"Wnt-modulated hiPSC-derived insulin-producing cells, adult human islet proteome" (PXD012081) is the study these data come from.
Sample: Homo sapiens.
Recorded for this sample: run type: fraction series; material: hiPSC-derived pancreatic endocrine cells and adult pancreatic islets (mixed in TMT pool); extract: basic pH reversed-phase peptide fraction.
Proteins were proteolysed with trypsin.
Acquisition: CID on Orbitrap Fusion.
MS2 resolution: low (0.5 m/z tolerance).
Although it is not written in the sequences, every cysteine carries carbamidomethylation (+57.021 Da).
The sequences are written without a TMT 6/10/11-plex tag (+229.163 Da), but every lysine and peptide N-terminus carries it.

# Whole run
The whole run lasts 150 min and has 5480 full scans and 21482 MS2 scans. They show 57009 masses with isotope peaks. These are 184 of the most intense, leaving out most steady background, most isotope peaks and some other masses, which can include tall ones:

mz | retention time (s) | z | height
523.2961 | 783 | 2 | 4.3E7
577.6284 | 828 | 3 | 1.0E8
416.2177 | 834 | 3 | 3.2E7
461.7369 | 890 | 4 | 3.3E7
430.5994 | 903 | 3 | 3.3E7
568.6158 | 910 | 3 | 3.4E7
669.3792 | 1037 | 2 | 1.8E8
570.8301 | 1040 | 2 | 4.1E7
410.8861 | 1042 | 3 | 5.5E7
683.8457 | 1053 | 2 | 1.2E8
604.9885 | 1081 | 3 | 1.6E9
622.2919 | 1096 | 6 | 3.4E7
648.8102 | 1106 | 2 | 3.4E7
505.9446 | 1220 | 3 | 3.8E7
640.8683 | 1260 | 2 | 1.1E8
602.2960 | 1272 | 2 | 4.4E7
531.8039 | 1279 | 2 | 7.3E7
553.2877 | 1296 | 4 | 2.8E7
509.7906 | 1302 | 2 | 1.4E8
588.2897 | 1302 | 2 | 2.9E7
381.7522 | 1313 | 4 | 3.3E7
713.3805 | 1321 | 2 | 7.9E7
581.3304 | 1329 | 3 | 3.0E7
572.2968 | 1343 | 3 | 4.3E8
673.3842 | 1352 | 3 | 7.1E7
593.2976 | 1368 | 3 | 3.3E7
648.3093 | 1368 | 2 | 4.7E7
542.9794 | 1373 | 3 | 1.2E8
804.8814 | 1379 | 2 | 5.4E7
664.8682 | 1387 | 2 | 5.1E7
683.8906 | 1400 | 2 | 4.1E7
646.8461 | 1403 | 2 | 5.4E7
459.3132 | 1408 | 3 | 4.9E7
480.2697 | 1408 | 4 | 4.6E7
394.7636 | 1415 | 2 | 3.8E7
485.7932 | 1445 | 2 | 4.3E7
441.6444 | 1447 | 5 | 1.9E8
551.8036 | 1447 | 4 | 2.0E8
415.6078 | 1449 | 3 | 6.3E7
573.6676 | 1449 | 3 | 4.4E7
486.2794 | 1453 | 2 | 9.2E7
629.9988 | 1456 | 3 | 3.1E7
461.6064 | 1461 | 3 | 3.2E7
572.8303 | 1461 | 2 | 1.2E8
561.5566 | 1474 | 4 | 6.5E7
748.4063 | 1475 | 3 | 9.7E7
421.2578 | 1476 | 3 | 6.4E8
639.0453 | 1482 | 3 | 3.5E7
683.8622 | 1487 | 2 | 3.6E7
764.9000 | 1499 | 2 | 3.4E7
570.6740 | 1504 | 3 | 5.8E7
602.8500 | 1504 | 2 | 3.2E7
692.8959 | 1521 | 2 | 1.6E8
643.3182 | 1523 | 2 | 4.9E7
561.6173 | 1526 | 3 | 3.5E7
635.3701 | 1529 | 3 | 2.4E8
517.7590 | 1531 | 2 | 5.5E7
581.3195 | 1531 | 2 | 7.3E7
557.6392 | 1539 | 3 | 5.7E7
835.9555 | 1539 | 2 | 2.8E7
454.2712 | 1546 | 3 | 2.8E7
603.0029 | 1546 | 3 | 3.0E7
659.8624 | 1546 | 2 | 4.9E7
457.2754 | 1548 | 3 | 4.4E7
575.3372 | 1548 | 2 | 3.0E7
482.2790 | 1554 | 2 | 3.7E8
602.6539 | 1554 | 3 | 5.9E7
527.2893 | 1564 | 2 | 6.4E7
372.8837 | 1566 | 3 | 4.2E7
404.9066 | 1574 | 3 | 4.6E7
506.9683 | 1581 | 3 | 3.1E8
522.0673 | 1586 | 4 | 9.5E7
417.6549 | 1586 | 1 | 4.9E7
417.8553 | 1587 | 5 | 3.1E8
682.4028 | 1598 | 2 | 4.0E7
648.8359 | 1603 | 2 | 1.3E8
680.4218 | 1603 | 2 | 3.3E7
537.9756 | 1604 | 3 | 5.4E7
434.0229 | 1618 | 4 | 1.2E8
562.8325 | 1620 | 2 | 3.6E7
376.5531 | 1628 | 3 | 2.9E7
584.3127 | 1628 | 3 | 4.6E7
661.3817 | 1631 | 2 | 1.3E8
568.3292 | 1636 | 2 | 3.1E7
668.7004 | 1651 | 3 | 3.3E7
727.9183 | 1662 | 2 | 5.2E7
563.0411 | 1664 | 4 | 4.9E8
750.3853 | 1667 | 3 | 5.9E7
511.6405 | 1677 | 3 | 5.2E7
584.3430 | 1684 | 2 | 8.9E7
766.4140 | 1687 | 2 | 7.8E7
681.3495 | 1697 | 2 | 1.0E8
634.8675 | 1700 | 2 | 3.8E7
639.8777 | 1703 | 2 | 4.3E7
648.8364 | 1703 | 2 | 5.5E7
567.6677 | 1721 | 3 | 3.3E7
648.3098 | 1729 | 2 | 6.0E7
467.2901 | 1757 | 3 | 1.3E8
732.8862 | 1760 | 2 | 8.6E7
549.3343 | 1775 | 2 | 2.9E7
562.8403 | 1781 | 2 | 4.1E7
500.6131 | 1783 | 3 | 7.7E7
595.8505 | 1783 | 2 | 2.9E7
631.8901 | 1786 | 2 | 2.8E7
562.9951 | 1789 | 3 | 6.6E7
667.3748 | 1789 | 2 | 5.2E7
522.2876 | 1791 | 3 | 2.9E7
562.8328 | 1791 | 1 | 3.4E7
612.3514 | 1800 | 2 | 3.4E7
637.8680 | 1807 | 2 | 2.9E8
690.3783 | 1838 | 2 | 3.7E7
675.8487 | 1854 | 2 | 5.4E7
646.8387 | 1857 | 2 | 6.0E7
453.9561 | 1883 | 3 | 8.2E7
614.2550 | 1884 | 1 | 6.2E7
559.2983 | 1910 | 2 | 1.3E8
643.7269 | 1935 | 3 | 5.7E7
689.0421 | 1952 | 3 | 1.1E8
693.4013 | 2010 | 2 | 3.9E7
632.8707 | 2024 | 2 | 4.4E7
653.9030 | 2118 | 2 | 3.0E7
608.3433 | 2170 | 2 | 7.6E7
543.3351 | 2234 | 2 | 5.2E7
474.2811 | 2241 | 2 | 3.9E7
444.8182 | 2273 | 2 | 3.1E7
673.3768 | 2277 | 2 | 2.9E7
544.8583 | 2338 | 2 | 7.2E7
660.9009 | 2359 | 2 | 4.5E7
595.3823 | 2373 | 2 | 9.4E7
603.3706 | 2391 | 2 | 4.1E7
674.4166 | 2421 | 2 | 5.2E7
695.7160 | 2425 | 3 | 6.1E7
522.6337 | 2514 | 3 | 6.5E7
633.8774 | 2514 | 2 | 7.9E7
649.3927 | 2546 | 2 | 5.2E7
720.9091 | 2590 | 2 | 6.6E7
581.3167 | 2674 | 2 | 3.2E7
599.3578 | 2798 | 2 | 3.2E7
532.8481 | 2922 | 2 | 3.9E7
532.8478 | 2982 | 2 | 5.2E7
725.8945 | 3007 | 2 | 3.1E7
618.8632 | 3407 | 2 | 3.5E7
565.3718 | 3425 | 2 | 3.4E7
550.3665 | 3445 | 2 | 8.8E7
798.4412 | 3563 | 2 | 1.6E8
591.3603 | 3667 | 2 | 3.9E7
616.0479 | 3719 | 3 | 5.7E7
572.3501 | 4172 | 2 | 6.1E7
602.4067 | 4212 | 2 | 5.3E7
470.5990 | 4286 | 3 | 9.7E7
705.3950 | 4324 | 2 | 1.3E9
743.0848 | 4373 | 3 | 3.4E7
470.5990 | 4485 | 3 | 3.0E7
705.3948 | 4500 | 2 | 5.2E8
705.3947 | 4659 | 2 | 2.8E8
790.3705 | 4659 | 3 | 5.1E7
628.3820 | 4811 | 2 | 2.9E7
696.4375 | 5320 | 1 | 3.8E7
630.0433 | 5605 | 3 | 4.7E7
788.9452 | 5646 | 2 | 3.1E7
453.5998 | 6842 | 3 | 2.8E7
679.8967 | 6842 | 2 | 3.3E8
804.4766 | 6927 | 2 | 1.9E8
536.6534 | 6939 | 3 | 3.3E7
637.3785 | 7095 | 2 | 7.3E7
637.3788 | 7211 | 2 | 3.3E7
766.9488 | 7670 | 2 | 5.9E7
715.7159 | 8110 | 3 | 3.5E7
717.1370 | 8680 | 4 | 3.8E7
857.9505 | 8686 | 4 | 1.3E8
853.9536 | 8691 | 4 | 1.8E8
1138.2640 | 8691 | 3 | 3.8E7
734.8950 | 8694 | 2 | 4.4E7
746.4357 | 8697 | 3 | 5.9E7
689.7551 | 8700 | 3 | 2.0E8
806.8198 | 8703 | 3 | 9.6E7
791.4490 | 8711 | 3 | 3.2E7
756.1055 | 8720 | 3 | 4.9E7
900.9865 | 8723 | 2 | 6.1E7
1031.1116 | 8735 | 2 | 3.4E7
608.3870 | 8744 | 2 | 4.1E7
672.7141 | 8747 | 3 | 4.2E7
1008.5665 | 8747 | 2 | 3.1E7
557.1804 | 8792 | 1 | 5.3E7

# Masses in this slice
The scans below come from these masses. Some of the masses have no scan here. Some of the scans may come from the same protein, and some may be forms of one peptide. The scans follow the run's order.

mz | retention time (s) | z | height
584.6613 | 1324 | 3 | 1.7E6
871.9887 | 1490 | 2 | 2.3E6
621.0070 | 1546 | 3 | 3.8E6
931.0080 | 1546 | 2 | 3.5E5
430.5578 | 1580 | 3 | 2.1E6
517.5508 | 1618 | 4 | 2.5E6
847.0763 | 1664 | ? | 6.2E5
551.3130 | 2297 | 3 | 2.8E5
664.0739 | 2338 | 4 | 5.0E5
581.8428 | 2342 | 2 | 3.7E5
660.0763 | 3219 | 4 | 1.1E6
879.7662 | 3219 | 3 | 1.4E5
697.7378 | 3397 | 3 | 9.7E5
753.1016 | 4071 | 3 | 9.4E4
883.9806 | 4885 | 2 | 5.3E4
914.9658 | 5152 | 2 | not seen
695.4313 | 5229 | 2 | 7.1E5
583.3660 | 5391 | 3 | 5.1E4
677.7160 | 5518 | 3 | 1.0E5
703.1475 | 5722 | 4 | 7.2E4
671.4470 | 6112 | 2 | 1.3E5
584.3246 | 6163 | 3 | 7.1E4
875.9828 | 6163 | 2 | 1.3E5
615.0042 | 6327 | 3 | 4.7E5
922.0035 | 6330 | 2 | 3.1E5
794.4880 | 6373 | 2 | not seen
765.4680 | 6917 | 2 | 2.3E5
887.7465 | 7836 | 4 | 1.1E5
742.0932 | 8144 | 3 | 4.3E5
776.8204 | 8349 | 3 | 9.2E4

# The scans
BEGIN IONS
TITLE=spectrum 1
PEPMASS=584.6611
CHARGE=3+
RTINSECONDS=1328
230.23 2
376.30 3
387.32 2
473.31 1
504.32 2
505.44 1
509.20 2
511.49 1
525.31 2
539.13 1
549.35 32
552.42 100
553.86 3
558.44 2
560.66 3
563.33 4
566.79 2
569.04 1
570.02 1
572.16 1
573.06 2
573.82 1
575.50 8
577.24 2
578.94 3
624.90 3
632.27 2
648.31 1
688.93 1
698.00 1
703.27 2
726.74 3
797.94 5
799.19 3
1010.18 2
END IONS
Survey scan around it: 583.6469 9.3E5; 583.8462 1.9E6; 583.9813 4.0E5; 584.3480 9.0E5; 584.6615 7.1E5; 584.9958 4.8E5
Ion assignments: 376.30: y1 +K | 504.32: y2 +Q | 525.31: b6 2+ | 560.66: b7 2+ +A | 624.90: b8 2+ +Q | 578.94: p-H2O 3+ | 505.44: y2 isotope
Match: EREEYLAQQK 99%
From: Intraflagellar transport protein 81 homolog (IFT81, Q8WYA0)

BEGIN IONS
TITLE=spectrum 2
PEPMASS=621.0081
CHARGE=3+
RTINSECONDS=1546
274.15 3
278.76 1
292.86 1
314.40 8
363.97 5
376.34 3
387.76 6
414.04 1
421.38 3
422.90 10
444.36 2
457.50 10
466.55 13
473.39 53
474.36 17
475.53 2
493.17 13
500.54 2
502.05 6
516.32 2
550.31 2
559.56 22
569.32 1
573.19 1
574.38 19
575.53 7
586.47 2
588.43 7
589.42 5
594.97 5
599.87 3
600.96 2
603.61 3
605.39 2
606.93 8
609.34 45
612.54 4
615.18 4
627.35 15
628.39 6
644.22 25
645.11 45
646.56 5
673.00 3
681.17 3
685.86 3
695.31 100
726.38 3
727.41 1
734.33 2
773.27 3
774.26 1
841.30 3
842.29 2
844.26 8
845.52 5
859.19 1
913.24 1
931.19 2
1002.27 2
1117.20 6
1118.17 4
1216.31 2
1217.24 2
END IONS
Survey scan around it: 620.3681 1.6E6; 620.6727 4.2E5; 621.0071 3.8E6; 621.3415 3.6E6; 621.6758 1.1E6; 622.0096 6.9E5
Ion assignments: 473.39: y2 +PK | 574.38: y3 +T | 645.11: y4 +A | 609.34: y10 2+ | 773.27: b5 | 844.26: b6 +A | 422.90: b6 2+ | 466.55: b7 2+ +S | 1002.27: b8 +A | 1117.20: b9 +D | 559.56: b9 2+ | 1216.31: b10 +V | 695.31: b12 2+ +AT | 726.38: y5-H2O | 841.30: y6-H2O | 685.86: b12-H2O 2+ | 493.17: b8-H2O 2+ or b8-NH3 2+ | 627.35: y4-H2O or b4-NH3 | 644.22: b4 or b11 2+ | 474.36: y2 isotope | 575.53: y3 isotope | 727.41: y5-H2O isotope | 774.26: b5 isotope | 842.29: y6-H2O isotope | 1118.17: b9 isotope | 1217.24: b10 isotope
Match: SAQQEASADVATPK 99%
From: Protein ELYS (AHCTF1, Q8WYP5)

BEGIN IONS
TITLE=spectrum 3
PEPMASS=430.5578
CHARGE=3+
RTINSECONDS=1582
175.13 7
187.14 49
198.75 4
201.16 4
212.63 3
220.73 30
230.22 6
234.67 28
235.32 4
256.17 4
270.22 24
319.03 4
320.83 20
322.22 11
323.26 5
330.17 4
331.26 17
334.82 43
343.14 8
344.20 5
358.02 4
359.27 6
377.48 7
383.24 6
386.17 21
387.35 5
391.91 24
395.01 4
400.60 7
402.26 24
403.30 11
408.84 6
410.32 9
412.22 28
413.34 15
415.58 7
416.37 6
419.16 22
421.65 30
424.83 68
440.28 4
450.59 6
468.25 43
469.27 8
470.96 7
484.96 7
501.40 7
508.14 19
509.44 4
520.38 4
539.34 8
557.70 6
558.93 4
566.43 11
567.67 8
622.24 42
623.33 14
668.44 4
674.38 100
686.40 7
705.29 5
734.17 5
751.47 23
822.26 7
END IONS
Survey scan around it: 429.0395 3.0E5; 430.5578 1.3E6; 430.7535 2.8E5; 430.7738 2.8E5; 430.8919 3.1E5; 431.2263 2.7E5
Ion assignments: 175.13: y1 +R | 322.22: y2 +F | 508.14: y3 +W | 622.24: y4 +N | 751.47: y5 +E | 822.26: y6 +A | 320.83: y7 3+ +H | 331.26: b1 +T | 468.25: b2 +H | 234.67: b2 2+ | 539.34: b3 +A | 270.22: b3 2+ | 668.44: b4 +E | 334.82: b4 2+ | 391.91: b5 2+ +N | 440.28: a2 | 424.83: p-H2O 3+ | 469.27: b2 isotope | 623.33: y4 isotope
Match: THAENWFR 99%
From: Zinc finger protein 512B (ZNF512B, Q96KM6)

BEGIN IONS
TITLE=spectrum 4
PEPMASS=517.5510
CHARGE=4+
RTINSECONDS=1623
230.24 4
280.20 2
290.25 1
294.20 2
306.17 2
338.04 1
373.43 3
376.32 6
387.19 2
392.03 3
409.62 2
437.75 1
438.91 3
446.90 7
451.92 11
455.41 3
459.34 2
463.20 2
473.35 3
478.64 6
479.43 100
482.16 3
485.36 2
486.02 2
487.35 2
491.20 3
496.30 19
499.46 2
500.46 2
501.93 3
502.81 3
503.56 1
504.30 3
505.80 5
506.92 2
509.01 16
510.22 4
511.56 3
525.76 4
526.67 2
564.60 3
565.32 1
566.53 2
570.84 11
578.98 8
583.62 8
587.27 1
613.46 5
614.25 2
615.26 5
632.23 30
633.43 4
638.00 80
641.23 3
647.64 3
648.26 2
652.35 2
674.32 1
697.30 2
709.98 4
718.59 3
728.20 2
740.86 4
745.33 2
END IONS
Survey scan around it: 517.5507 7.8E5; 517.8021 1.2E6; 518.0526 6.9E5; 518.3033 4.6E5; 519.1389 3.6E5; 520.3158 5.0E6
Ion assignments: 376.32: y1 +K | 504.30: y2 +Q | 632.23: y3 +Q | 740.86: y10 2+ | 451.92: b4 2+ | 509.01: b5 2+ +D | 479.43: b8 3+ +RFD
Match: KSVEDRFDQQK 99%
From: Desmoplakin (DSP, P15924)

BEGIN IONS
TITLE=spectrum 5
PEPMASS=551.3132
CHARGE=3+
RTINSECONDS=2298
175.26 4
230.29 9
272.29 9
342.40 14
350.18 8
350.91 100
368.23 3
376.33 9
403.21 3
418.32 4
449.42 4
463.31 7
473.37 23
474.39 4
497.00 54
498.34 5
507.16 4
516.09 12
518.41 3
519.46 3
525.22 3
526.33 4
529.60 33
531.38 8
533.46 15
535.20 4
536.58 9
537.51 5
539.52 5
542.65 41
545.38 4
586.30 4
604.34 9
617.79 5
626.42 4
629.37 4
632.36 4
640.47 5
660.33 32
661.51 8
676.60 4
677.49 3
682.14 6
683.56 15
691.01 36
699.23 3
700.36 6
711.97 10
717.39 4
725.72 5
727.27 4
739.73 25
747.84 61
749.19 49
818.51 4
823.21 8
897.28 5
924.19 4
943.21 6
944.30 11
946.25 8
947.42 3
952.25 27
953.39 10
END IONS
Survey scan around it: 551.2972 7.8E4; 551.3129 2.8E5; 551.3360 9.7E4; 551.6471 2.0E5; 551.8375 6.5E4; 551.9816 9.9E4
Ion assignments: 175.26: y1 +R | 700.36: y4 +PAK | 350.91: y4 2+ | 497.00: y6 2+ +YE | 683.56: y9 2+ +MLE | 418.32: b2 +GM | 531.38: b3 +L | 660.33: b4 +E | 952.25: b6 +YE | 739.73: b9 2+ +PAK | 661.51: b4 isotope | 953.39: b6 isotope
Match: GMLEYEPAKR 99%
From: Serine/threonine-protein kinase STK11 (STK11, Q15831)

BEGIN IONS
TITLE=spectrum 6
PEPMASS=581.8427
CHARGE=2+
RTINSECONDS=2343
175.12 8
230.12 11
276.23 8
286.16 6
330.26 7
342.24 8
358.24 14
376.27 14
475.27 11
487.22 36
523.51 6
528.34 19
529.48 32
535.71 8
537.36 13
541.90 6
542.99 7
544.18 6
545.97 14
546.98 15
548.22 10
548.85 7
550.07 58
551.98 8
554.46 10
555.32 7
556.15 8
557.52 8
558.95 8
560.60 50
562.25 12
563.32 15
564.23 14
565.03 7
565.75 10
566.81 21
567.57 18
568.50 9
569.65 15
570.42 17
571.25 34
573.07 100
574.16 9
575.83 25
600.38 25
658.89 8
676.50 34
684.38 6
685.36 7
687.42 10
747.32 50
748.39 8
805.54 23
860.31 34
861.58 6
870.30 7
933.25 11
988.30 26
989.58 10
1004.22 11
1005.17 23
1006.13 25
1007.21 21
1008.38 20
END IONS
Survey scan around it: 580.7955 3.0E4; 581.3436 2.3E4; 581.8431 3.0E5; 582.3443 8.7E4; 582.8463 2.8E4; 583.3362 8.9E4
Ion assignments: 175.12: y1 +R | 563.32: y4 +FLQ | 676.50: y5 +I | 805.54: y6 +E | 358.24: b1 +Q | 487.22: b2 +E | 600.38: b3 +I | 747.32: b4 +F | 860.31: b5 +L | 286.16: y2-NH3 | 330.26: a1 | 573.07: p-H2O 2+ | 748.39: b4 isotope
Match: QEIFLQR 99%
From: Membrane progestin receptor beta (PAQR8, Q8TEZ7)

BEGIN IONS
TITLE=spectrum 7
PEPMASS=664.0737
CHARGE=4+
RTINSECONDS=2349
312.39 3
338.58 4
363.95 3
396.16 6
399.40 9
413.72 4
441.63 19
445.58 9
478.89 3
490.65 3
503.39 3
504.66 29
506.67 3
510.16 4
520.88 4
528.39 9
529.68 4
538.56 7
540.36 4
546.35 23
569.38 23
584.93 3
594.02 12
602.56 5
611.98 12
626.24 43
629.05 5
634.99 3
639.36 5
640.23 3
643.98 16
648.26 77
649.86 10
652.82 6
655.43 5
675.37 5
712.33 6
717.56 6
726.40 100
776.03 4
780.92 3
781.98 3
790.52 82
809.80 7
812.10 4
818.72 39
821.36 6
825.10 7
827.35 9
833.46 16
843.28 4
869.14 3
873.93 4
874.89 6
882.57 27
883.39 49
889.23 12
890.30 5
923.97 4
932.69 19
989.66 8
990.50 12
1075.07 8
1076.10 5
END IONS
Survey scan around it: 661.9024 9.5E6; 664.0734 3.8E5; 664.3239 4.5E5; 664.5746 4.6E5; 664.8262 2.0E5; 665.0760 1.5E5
Ion assignments: 399.40: y3 +SHR | 528.39: y4 +E | 675.37: y5 +M(ox) | 889.23: y7 +VD | 503.39: b2 +LC | 504.66: b4 2+ +FK | 626.24: b6 2+ +EN | 818.72: b10 2+ | 883.39: b11 2+ +E | 932.69: b12 2+ +V | 827.35: b17 3+ | 989.66: b4-H2O | 990.50: b4-NH3 or b13 2+ | 890.30: y7 isotope
Match: LCFKENAEQGEVDM(ox)ESHR 99%
From: CD99 antigen (CD99, P14209)

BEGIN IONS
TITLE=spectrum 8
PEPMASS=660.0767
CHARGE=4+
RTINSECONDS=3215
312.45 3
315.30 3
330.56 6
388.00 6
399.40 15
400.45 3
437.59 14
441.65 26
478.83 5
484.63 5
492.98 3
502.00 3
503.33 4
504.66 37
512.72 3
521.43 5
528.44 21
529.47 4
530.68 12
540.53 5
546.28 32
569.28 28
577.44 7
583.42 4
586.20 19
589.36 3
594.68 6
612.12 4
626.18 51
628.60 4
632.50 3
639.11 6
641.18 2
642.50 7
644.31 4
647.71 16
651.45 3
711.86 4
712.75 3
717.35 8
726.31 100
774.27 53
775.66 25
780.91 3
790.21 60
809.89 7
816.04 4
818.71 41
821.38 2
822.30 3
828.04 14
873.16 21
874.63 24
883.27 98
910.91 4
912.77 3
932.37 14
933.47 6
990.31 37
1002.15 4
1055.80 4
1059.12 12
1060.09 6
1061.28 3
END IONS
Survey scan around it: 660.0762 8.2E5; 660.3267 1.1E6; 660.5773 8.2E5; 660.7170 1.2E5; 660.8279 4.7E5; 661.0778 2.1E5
Compared with scan 7, the neutral mass is about 15.99 Da lighter. The peaks in common include that scan's b2, b4 2+, b6 2+, b10 2+, b11 2+, b12 2+, y3 and y4. Shifted by that mass: that scan's y7 to 873.16.
Ion assignments: 399.40: y3 +SHR | 528.44: y4 +E | 774.27: y6 +DM | 873.16: y7 +V | 437.59: y7 2+ | 530.68: y9 2+ +GE | 503.33: b2 +LC | 504.66: b4 2+ +FK | 569.28: b5 2+ +E | 626.18: b6 2+ +N | 726.31: b8 2+ +AE | 790.21: b9 2+ +Q | 818.71: b10 2+ +G | 883.27: b11 2+ +E | 932.37: b12 2+ +V | 990.31: b13 2+ +D | 315.30: a1 | 1059.12: y16-H2O 2+ or y9 | 400.45: y3 isotope | 529.47: y4 isotope
Match: LCFKENAEQGEVDMESHR 99%
From: CD99 antigen (CD99, P14209)

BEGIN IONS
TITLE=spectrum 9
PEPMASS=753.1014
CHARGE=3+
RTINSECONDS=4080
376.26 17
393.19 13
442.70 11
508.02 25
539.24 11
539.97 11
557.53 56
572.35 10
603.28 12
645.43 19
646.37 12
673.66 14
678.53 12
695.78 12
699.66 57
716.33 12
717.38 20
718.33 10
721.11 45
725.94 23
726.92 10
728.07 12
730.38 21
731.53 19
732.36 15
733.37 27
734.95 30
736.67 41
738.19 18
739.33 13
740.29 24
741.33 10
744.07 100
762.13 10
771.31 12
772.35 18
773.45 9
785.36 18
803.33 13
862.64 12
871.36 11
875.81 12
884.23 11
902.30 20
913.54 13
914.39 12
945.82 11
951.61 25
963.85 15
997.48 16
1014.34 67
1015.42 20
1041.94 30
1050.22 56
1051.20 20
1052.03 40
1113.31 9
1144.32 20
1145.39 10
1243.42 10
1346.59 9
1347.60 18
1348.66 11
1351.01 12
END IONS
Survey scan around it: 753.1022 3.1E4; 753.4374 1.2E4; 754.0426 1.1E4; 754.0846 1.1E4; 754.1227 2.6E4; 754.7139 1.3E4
Ion assignments: 1014.34: y6 | 1113.31: y7 +V | 557.53: y7 2+ | 678.53: y9 2+ +LE | 728.07: y10 2+ +V | 771.31: y11 2+ +S | 871.36: y13 2+ +SI | 963.85: y15 2+ +NA | 603.28: b4 | 716.33: b5 +I | 803.33: b6 +S | 902.30: b7 +V | 1144.32: b9 +LE | 1243.42: b10 +V | 1041.94: b15 2+ | 884.23: b7-H2O | 997.48: y6-NH3 or b8-H2O | 1145.39: b9 isotope
Match: TNASISVLEVPKEQQR 99%
From: Signal-induced proliferation-associated 1-like protein 3 (SIPA1L3, O60292)

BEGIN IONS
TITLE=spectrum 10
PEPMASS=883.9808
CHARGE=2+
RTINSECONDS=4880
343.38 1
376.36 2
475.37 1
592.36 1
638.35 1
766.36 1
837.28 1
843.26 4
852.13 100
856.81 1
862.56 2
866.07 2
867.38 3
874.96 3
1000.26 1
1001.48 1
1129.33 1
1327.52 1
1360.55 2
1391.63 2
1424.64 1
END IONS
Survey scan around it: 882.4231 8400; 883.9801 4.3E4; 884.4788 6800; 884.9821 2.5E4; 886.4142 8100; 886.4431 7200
Ion assignments: 475.37: y2 +VK | 638.35: y3 +Y | 766.36: y4 +Q | 1001.48: b6 | 1391.63: b9 +QYV | 874.96: p-H2O 2+
Match: INYM(ox)YAQYVK 90%
From: cGMP-specific 3',5'-cyclic phosphodiesterase (PDE5A, O76074)

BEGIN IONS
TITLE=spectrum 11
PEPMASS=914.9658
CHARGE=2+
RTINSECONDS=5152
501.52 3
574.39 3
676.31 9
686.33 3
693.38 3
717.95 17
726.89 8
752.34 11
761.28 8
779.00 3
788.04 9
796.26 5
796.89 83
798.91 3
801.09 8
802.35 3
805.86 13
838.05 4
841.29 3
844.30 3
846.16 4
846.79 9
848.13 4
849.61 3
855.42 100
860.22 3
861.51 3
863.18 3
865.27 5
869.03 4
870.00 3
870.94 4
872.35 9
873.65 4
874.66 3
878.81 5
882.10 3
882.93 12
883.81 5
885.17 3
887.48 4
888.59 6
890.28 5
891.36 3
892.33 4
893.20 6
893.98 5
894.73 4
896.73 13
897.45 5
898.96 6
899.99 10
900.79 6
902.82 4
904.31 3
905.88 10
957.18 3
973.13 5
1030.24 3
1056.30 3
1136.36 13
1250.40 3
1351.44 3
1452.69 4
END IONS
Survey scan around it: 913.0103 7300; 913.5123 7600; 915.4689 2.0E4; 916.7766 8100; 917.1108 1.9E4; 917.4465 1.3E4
Ion assignments: 957.18: y9 | 686.33: b6 | 872.35: b7 +W | 1136.36: b9 +TY | 1250.40: b10 +N | 1351.44: b11 +T | 1452.69: b12 +T | 844.30: a7 | 905.88: p-H2O 2+
Match: TVAGGAWTYNTTSAVT 90%
From: Large ribosomal subunit protein eL43 (RPL37A, P61513)

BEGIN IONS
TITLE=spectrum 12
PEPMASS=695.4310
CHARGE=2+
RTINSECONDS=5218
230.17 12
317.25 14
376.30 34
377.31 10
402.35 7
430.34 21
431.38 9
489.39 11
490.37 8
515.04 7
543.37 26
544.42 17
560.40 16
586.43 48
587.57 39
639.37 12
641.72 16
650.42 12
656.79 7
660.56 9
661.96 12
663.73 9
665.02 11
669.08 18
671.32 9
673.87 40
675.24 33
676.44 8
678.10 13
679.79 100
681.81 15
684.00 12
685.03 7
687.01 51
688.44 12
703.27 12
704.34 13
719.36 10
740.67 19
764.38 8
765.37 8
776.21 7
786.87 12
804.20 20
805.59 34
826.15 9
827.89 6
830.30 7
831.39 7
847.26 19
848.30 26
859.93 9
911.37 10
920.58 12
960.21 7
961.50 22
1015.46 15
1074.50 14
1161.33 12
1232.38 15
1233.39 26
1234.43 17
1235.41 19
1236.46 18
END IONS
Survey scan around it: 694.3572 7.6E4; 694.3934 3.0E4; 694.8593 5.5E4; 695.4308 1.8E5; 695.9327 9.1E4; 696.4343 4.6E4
Ion assignments: 376.30: y1 +K | 489.39: y2 +I | 586.43: y3 +P | 847.26: y5 +CT | 317.25: b1 +S | 430.34: b2 +L | 543.37: b3 +L | 703.27: b4 +C | 830.30: y5-NH3 | 402.35: a2 | 377.31: y1 isotope
Match: SLLCTPIK 99%
From: cGMP-specific 3',5'-cyclic phosphodiesterase (PDE5A, O76074)

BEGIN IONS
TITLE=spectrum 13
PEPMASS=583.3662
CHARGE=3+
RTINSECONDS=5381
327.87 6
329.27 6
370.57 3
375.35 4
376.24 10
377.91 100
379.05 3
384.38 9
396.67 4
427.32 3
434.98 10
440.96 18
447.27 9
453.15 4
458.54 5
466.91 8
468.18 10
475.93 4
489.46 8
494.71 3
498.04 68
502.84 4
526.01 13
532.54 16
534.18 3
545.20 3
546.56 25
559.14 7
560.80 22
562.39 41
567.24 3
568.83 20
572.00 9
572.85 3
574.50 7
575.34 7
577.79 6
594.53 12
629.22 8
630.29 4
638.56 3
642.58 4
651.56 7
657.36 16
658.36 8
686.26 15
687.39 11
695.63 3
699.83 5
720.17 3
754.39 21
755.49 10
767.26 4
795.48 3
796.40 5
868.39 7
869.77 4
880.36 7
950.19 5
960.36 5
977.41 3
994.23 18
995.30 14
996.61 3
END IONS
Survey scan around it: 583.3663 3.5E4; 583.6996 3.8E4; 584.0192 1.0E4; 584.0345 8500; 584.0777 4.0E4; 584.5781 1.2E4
Ion assignments: 376.24: y1 +K | 447.27: y2 +A | 657.36: y4 +PI | 754.39: y5 +P | 377.91: y5 2+ | 868.39: y6 +N | 434.98: y6 2+ | 567.24: b3 +SLH | 384.38: b5 2+ +SI | 440.96: b6 2+ +I | 498.04: b7 2+ +N | 546.56: b8 2+ +P | 658.36: y4 isotope | 755.49: y5 isotope
Match: SLHSIINPPIAK 99%
From: Ribosome-releasing factor 2, mitochondrial (GFM2, Q969S9)

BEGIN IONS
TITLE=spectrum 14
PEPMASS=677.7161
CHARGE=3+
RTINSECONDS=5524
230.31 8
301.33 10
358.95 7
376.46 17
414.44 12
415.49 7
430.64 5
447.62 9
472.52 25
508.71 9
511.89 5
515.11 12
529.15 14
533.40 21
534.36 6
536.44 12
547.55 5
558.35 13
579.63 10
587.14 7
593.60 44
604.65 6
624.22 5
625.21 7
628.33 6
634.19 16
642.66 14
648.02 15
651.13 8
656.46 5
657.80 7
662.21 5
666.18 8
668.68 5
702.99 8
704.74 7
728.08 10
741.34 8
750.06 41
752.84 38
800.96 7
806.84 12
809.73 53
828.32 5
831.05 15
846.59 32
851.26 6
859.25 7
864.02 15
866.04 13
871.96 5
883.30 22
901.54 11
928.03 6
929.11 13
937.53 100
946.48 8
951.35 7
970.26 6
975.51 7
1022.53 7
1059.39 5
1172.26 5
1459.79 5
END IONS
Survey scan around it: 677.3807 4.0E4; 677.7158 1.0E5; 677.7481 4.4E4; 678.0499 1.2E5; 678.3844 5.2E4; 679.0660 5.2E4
Ion assignments: 533.40: y4 | 846.59: y7 +PTD | 975.51: y8 +E | 358.95: b2 2+ +KE | 472.52: b4 2+ +LN | 529.15: b5 2+ +I | 593.60: b6 2+ +E | 750.06: b9 2+ +PTD | 806.84: b10 2+ +L | 871.96: b11 2+ +M | 929.11: b12 2+ +N | 534.36: y4 isotope
Match: KELNIEPTDLMNR 99%
From: cGMP-specific 3',5'-cyclic phosphodiesterase (PDE5A, O76074)

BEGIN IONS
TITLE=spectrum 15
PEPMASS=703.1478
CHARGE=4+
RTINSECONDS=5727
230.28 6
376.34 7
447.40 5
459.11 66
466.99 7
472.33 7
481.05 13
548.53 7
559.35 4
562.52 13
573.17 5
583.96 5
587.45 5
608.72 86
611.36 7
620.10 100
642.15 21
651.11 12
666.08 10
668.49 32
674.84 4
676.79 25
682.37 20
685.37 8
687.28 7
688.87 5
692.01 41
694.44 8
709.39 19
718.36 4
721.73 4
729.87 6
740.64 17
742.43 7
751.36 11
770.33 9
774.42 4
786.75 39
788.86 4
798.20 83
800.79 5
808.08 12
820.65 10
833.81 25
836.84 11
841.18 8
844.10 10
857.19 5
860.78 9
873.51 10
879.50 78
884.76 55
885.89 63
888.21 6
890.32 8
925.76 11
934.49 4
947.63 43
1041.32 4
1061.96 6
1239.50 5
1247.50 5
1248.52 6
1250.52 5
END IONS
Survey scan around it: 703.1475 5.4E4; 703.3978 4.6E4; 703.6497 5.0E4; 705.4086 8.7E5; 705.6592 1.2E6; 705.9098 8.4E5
Ion assignments: 459.11: y6 2+ | 608.72: y9 2+ +AID | 666.08: y10 2+ +D | 729.87: y11 2+ +Q | 786.75: y12 2+ +I | 844.10: y13 2+ +D | 925.76: y14 2+ +Y | 587.45: b1 +K | 562.52: b6 2+ | 620.10: b7 2+ +D | 676.79: b8 2+ +I | 740.64: b9 2+ +Q | 798.20: b10 2+ +D | 833.81: b11 2+ +A | 890.32: b12 2+ +I | 947.63: b13 2+ +D | 751.36: b14 3+ +K | 770.33: b15 3+ +G | 808.08: b16 3+ +L | 879.50: b18 3+ +VD | 481.05: b5 2+ or y11-H2O 3+
Match: KTGSQYDIQDAIDKGLVDR 99%
From: Desmoplakin (DSP, P15924)

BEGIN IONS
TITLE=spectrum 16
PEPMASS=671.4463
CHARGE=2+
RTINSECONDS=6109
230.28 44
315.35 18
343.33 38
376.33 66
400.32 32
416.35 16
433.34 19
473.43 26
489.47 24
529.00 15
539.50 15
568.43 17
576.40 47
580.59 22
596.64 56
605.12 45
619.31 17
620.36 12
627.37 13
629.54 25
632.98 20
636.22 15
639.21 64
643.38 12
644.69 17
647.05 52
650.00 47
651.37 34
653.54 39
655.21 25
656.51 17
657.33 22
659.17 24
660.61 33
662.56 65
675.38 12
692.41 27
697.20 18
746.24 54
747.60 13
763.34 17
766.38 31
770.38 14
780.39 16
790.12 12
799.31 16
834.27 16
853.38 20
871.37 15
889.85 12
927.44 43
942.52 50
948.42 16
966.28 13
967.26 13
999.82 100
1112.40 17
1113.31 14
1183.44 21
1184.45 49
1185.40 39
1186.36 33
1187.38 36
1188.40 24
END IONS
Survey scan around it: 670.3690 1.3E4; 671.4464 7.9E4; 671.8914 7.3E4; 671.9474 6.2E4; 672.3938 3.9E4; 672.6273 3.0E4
Ion assignments: 376.33: y1 +K | 489.47: y2 +I | 576.40: y3 +S | 675.38: y4 +V | 942.52: y7 +PVA | 999.82: y8 +G | 343.33: b1 +L | 400.32: b2 +G | 766.38: b6 | 853.38: b7 +S | 315.35: a1 | 662.56: p-H2O 2+
Match: LGPVAVSIK 99%
From: Signal-induced proliferation-associated 1-like protein 3 (SIPA1L3, O60292)

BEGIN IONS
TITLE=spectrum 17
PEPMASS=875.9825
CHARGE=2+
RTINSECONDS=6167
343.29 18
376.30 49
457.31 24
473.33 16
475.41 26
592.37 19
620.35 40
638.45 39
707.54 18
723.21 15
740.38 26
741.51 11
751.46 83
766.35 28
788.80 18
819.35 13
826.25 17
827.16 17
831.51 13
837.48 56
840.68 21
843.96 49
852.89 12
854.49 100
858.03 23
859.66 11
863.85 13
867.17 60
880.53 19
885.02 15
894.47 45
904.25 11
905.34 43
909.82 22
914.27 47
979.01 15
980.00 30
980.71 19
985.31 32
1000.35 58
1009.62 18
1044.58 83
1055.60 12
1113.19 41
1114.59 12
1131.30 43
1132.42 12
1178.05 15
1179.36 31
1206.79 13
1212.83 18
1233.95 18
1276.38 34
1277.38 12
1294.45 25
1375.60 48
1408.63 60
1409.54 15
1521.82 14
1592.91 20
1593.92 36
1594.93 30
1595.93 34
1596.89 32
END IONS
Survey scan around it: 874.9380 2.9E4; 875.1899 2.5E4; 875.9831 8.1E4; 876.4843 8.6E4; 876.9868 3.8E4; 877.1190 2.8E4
Compared with scan 10, the neutral mass is about 16.00 Da lighter. Recurring here: scan 10's y2, y3 and y4. Shifted by that mass: scan 10's b6 to 985.31, b9 to 1375.60.
Ion assignments: 376.30: y1 +K | 475.41: y2 +V | 638.45: y3 +Y | 766.35: y4 +Q | 837.48: y5 +A | 1000.35: y6 +Y | 1131.30: y7 +M | 1294.45: y8 +Y | 1408.63: y9 +N | 343.29: b1 +I | 457.31: b2 +N | 620.35: b3 +Y | 751.46: b4 +M | 914.27: b5 +Y | 985.31: b6 +A | 1276.38: b8 +QY | 1375.60: b9 +V | 1114.59: y7-NH3 | 592.37: a3 | 723.21: a4 | 867.17: p-H2O 2+ | 1132.42: y7 isotope | 1277.38: b8 isotope | 1409.54: y9 isotope
Match: INYMYAQYVK 99%
From: cGMP-specific 3',5'-cyclic phosphodiesterase (PDE5A, O76074)

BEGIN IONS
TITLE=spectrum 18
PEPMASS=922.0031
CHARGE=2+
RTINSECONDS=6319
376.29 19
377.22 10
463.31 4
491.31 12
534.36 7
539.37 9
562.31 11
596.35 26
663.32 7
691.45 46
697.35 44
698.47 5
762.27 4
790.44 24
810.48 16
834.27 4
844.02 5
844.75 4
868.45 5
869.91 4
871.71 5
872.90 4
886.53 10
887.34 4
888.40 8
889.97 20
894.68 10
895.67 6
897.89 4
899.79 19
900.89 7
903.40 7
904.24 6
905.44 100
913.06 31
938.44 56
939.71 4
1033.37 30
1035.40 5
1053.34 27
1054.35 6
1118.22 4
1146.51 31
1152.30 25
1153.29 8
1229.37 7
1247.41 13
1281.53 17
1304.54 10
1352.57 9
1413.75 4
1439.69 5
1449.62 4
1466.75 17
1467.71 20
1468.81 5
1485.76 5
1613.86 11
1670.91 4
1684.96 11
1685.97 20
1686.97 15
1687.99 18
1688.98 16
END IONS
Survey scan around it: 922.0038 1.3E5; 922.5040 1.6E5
Ion assignments: 376.29: y1 +K | 539.37: y2 +Y | 596.35: y3 +G | 697.35: y4 +T | 810.48: y5 +I | 938.44: y6 +Q | 1281.53: y9 +EVD | 1352.57: y10 +A | 1466.75: y11 +N | 377.22: b1 +F | 491.31: b2 +N | 562.31: b3 +A | 691.45: b4 +E | 790.44: b5 +V | 905.44: b6 +D | 1033.37: b7 +Q | 1146.51: b8 +I | 1304.54: b10 +TG | 1467.71: b11 +Y | 888.40: b6-NH3 | 463.31: a2 | 534.36: a3 | 663.32: a4 | 762.27: a5 | 1439.69: a11 | 913.06: p-H2O 2+ | 698.47: y4 isotope | 1468.81: b11 isotope
Match: FNAEVDQITGYK 99%
From: cGMP-specific 3',5'-cyclic phosphodiesterase (PDE5A, O76074)

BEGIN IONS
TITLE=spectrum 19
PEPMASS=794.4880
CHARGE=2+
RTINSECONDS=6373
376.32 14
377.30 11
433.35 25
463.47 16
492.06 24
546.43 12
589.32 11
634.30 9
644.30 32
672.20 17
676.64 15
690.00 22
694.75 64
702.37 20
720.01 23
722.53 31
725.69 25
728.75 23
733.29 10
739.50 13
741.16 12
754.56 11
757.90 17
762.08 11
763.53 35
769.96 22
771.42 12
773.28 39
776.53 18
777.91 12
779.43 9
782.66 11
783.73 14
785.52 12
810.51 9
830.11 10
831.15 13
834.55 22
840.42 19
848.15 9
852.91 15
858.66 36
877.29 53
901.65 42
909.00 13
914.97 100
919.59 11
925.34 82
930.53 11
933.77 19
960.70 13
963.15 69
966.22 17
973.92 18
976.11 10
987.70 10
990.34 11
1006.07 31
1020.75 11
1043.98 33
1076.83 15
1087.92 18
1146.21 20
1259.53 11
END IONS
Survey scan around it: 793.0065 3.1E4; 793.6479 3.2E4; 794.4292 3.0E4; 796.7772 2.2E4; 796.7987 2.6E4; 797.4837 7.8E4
Ion assignments: 376.32: y1 +K | 589.32: y3 +VN | 702.37: y4 +L | 785.52: p-H2O 2+
Match: VIGVCQLVNK 90%
From: cGMP-specific 3',5'-cyclic phosphodiesterase (PDE5A, O76074)

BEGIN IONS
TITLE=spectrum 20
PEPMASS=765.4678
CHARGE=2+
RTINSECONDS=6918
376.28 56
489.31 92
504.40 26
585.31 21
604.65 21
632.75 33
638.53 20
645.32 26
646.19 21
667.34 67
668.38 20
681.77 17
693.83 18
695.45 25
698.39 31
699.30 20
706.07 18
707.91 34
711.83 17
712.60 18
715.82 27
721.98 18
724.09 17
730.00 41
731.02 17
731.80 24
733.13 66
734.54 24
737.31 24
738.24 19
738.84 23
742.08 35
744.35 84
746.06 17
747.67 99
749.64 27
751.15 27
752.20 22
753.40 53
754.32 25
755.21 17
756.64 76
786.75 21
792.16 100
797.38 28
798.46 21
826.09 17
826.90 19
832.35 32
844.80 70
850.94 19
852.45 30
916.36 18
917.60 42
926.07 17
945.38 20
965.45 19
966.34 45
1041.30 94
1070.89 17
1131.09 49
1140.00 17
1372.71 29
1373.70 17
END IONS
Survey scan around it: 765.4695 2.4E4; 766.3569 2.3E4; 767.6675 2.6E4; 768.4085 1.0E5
Ion assignments: 376.28: y1 +K | 489.31: y2 +I | 733.13: y4 +ED | 832.35: y5 +V | 945.38: y6 +L | 585.31: b3 +VQQ | 698.39: b4 +L | 797.38: b5 +V | 1041.30: b7 +ED | 756.64: p-H2O 2+
Match: VQQLVEDIK 99%
From: Endothelin-converting enzyme-like 1 (ECEL1, O95672)

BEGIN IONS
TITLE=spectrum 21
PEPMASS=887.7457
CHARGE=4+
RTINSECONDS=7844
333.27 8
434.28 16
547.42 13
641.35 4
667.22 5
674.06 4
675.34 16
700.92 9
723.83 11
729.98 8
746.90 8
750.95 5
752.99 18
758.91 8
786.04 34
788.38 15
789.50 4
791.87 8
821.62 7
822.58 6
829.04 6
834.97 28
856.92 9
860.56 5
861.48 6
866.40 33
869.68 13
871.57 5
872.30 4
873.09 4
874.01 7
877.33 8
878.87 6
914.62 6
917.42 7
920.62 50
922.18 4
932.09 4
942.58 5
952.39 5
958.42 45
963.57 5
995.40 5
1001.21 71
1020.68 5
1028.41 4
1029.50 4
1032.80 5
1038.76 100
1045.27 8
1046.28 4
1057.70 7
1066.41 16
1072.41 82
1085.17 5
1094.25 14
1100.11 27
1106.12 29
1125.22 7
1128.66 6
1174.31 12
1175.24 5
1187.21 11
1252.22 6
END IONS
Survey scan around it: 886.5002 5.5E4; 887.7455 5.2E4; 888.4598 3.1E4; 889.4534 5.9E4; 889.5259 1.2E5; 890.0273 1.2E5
Ion assignments: 333.27: y3 +TGR | 434.28: y4 +T | 547.42: y5 +I | 675.34: y6 +Q | 788.38: y7 +L | 917.42: y8 +E | 1045.27: y9 +Q | 1174.31: y10 +E | 700.92: b12 3+ | 1094.25: b13 2+ +S | 729.98: b13 3+ | 1187.21: b15 2+ +SV | 791.87: b15 3+ | 834.97: b16 3+ +E | 920.62: b18 3+ +QE | 958.42: b19 3+ +L | 1038.76: b21 3+ +QI | 1072.41: b22 3+ +T | 1106.12: b23 3+ +T | 789.50: y7 isotope | 1046.28: y9 isotope | 1175.24: y10 isotope
Match: KKEVNQDILENTSSVEQELQITTGR selected as M+1 90%
From: Protein ELYS (AHCTF1, Q8WYP5)

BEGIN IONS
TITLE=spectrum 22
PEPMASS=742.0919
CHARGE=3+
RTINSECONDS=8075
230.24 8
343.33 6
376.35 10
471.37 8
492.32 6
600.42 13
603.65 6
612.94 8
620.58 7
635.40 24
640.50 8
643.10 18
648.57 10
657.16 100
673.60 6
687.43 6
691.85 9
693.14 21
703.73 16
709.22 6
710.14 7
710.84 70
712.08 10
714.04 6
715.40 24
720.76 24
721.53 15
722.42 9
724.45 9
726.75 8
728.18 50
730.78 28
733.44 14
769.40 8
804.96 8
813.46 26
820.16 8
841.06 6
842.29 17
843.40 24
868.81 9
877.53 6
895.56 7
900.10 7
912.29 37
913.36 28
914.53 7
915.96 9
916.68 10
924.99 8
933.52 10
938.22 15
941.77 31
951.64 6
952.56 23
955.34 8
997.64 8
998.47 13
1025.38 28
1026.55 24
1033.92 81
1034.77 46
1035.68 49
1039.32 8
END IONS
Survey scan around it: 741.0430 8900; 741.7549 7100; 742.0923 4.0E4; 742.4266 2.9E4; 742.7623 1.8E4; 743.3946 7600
Ion assignments: 912.29: y7 | 635.40: y8 2+ +K | 691.85: y9 2+ +I | 877.53: y12 2+ +EQN | 941.77: y13 2+ +Q | 471.37: b2 +LQ | 728.18: b4 +EQ | 842.29: b5 +N | 955.34: b6 +I | 657.16: b7 2+ +K | 769.40: b9 2+ +PQ | 843.40: b10 2+ +F | 916.68: b11 2+ +F | 1025.38: b13 2+ +AF
Match: LQEQNIKPQFFAFR 98%
From: TBC1 domain family member 13 (TBC1D13, Q9NVG8)

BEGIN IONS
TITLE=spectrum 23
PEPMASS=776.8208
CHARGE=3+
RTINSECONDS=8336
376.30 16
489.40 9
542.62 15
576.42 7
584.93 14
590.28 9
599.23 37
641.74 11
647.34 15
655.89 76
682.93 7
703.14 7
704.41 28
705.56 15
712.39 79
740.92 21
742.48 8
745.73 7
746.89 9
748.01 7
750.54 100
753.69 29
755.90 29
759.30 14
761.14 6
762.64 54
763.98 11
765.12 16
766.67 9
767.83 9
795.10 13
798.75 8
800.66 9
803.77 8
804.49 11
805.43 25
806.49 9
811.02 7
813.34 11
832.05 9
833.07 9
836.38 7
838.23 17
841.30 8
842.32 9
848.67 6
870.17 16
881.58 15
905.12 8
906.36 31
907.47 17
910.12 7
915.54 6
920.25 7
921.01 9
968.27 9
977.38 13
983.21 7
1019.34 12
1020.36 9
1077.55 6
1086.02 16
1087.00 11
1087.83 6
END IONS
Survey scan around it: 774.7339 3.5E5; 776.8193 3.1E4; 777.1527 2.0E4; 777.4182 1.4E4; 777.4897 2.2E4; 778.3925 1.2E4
Ion assignments: 376.30: y1 +K | 489.40: y2 +L | 590.28: y3 +T | 647.34: y4 +G | 704.41: y5 +G | 805.43: y6 +T | 906.36: y7 +T | 599.23: b7 2+ | 655.89: b8 2+ +L | 712.39: b9 2+ +L | 762.64: b10 2+ +T | 870.17: b13 2+ +TGG | 921.01: b14 2+ +T | 977.38: b15 2+ +L | 705.56: y5 isotope | 806.49: y6 isotope | 907.47: y7 isotope
Match: DIKPGNLLLTTGGTLK 99%
From: Serine/threonine-protein kinase STK11 (STK11, Q15831)

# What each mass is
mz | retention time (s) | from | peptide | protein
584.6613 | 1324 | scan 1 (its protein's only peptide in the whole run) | EREEYLAQQK | IFT81 (rests on one peptide)
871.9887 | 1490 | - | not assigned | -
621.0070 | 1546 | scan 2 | SAQQEASADVATPK | AHCTF1
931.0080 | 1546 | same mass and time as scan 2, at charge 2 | SAQQEASADVATPK | AHCTF1
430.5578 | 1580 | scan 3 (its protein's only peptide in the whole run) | THAENWFR | ZNF512B (rests on one peptide)
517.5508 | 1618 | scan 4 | KSVEDRFDQQK | DSP
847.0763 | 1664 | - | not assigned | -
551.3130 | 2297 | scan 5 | GMLEYEPAKR | STK11
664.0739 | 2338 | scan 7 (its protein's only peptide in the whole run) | LCFKENAEQGEVDM(ox)ESHR | CD99 (rests on one peptide)
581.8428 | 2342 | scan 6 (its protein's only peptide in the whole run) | QEIFLQR | PAQR8 (rests on one peptide)
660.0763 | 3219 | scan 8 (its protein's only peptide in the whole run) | LCFKENAEQGEVDMESHR | CD99 (rests on one peptide)
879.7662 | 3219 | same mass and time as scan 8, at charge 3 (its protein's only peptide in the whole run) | LCFKENAEQGEVDMESHR | CD99 (rests on one peptide)
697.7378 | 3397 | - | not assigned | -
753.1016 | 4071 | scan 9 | TNASISVLEVPKEQQR | SIPA1L3
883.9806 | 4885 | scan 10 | INYM(ox)YAQYVK | PDE5A
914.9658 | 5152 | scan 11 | TVAGGAWTYNTTSAVT | RPL37A
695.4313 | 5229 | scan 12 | SLLCTPIK | PDE5A
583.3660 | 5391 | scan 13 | SLHSIINPPIAK | GFM2
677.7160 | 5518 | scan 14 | KELNIEPTDLMNR | PDE5A
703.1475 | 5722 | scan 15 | KTGSQYDIQDAIDKGLVDR | DSP
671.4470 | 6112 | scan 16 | LGPVAVSIK | SIPA1L3
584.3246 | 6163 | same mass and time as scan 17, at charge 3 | INYMYAQYVK | PDE5A
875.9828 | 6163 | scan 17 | INYMYAQYVK | PDE5A
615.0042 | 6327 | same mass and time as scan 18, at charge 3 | FNAEVDQITGYK | PDE5A
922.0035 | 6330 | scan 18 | FNAEVDQITGYK | PDE5A
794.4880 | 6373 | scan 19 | VIGVCQLVNK | PDE5A
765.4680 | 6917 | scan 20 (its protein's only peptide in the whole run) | VQQLVEDIK | ECEL1 (rests on one peptide)
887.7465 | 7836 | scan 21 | KKEVNQDILENTSSVEQELQITTGR selected as M+1 | AHCTF1
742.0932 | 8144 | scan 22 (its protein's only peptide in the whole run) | LQEQNIKPQFFAFR | TBC1D13 (rests on one peptide)
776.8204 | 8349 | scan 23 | DIKPGNLLLTTGGTLK | STK11

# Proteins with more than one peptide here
- Scans 2 and 21: 2 peptides of Protein ELYS (AHCTF1, Q8WYP5). These scans cover residues 1753-1766 and 1815-1839 of its 2266 residues.
- Scans 4 and 15: 2 peptides of Desmoplakin (DSP, P15924). These scans cover residues 1126-1136 and 2523-2541 of its 2871 residues.
- Scans 5 and 23: 2 peptides of Serine/threonine-protein kinase STK11 (STK11, Q15831). These scans cover residues 176-191 and 288-297 of its 433 residues.
- Scans 9 and 16: 2 peptides of Signal-induced proliferation-associated 1-like protein 3 (SIPA1L3, O60292). These scans cover residues 469-484 and 523-531 of its 1781 residues.
- Scans 10, 12, 14, 17, 18 and 19: 5 peptides of cGMP-specific 3',5'-cyclic phosphodiesterase (PDE5A, O76074). These scans cover residues 251-262, 407-416, 450-457, 464-473 and 795-807 of its 875 residues.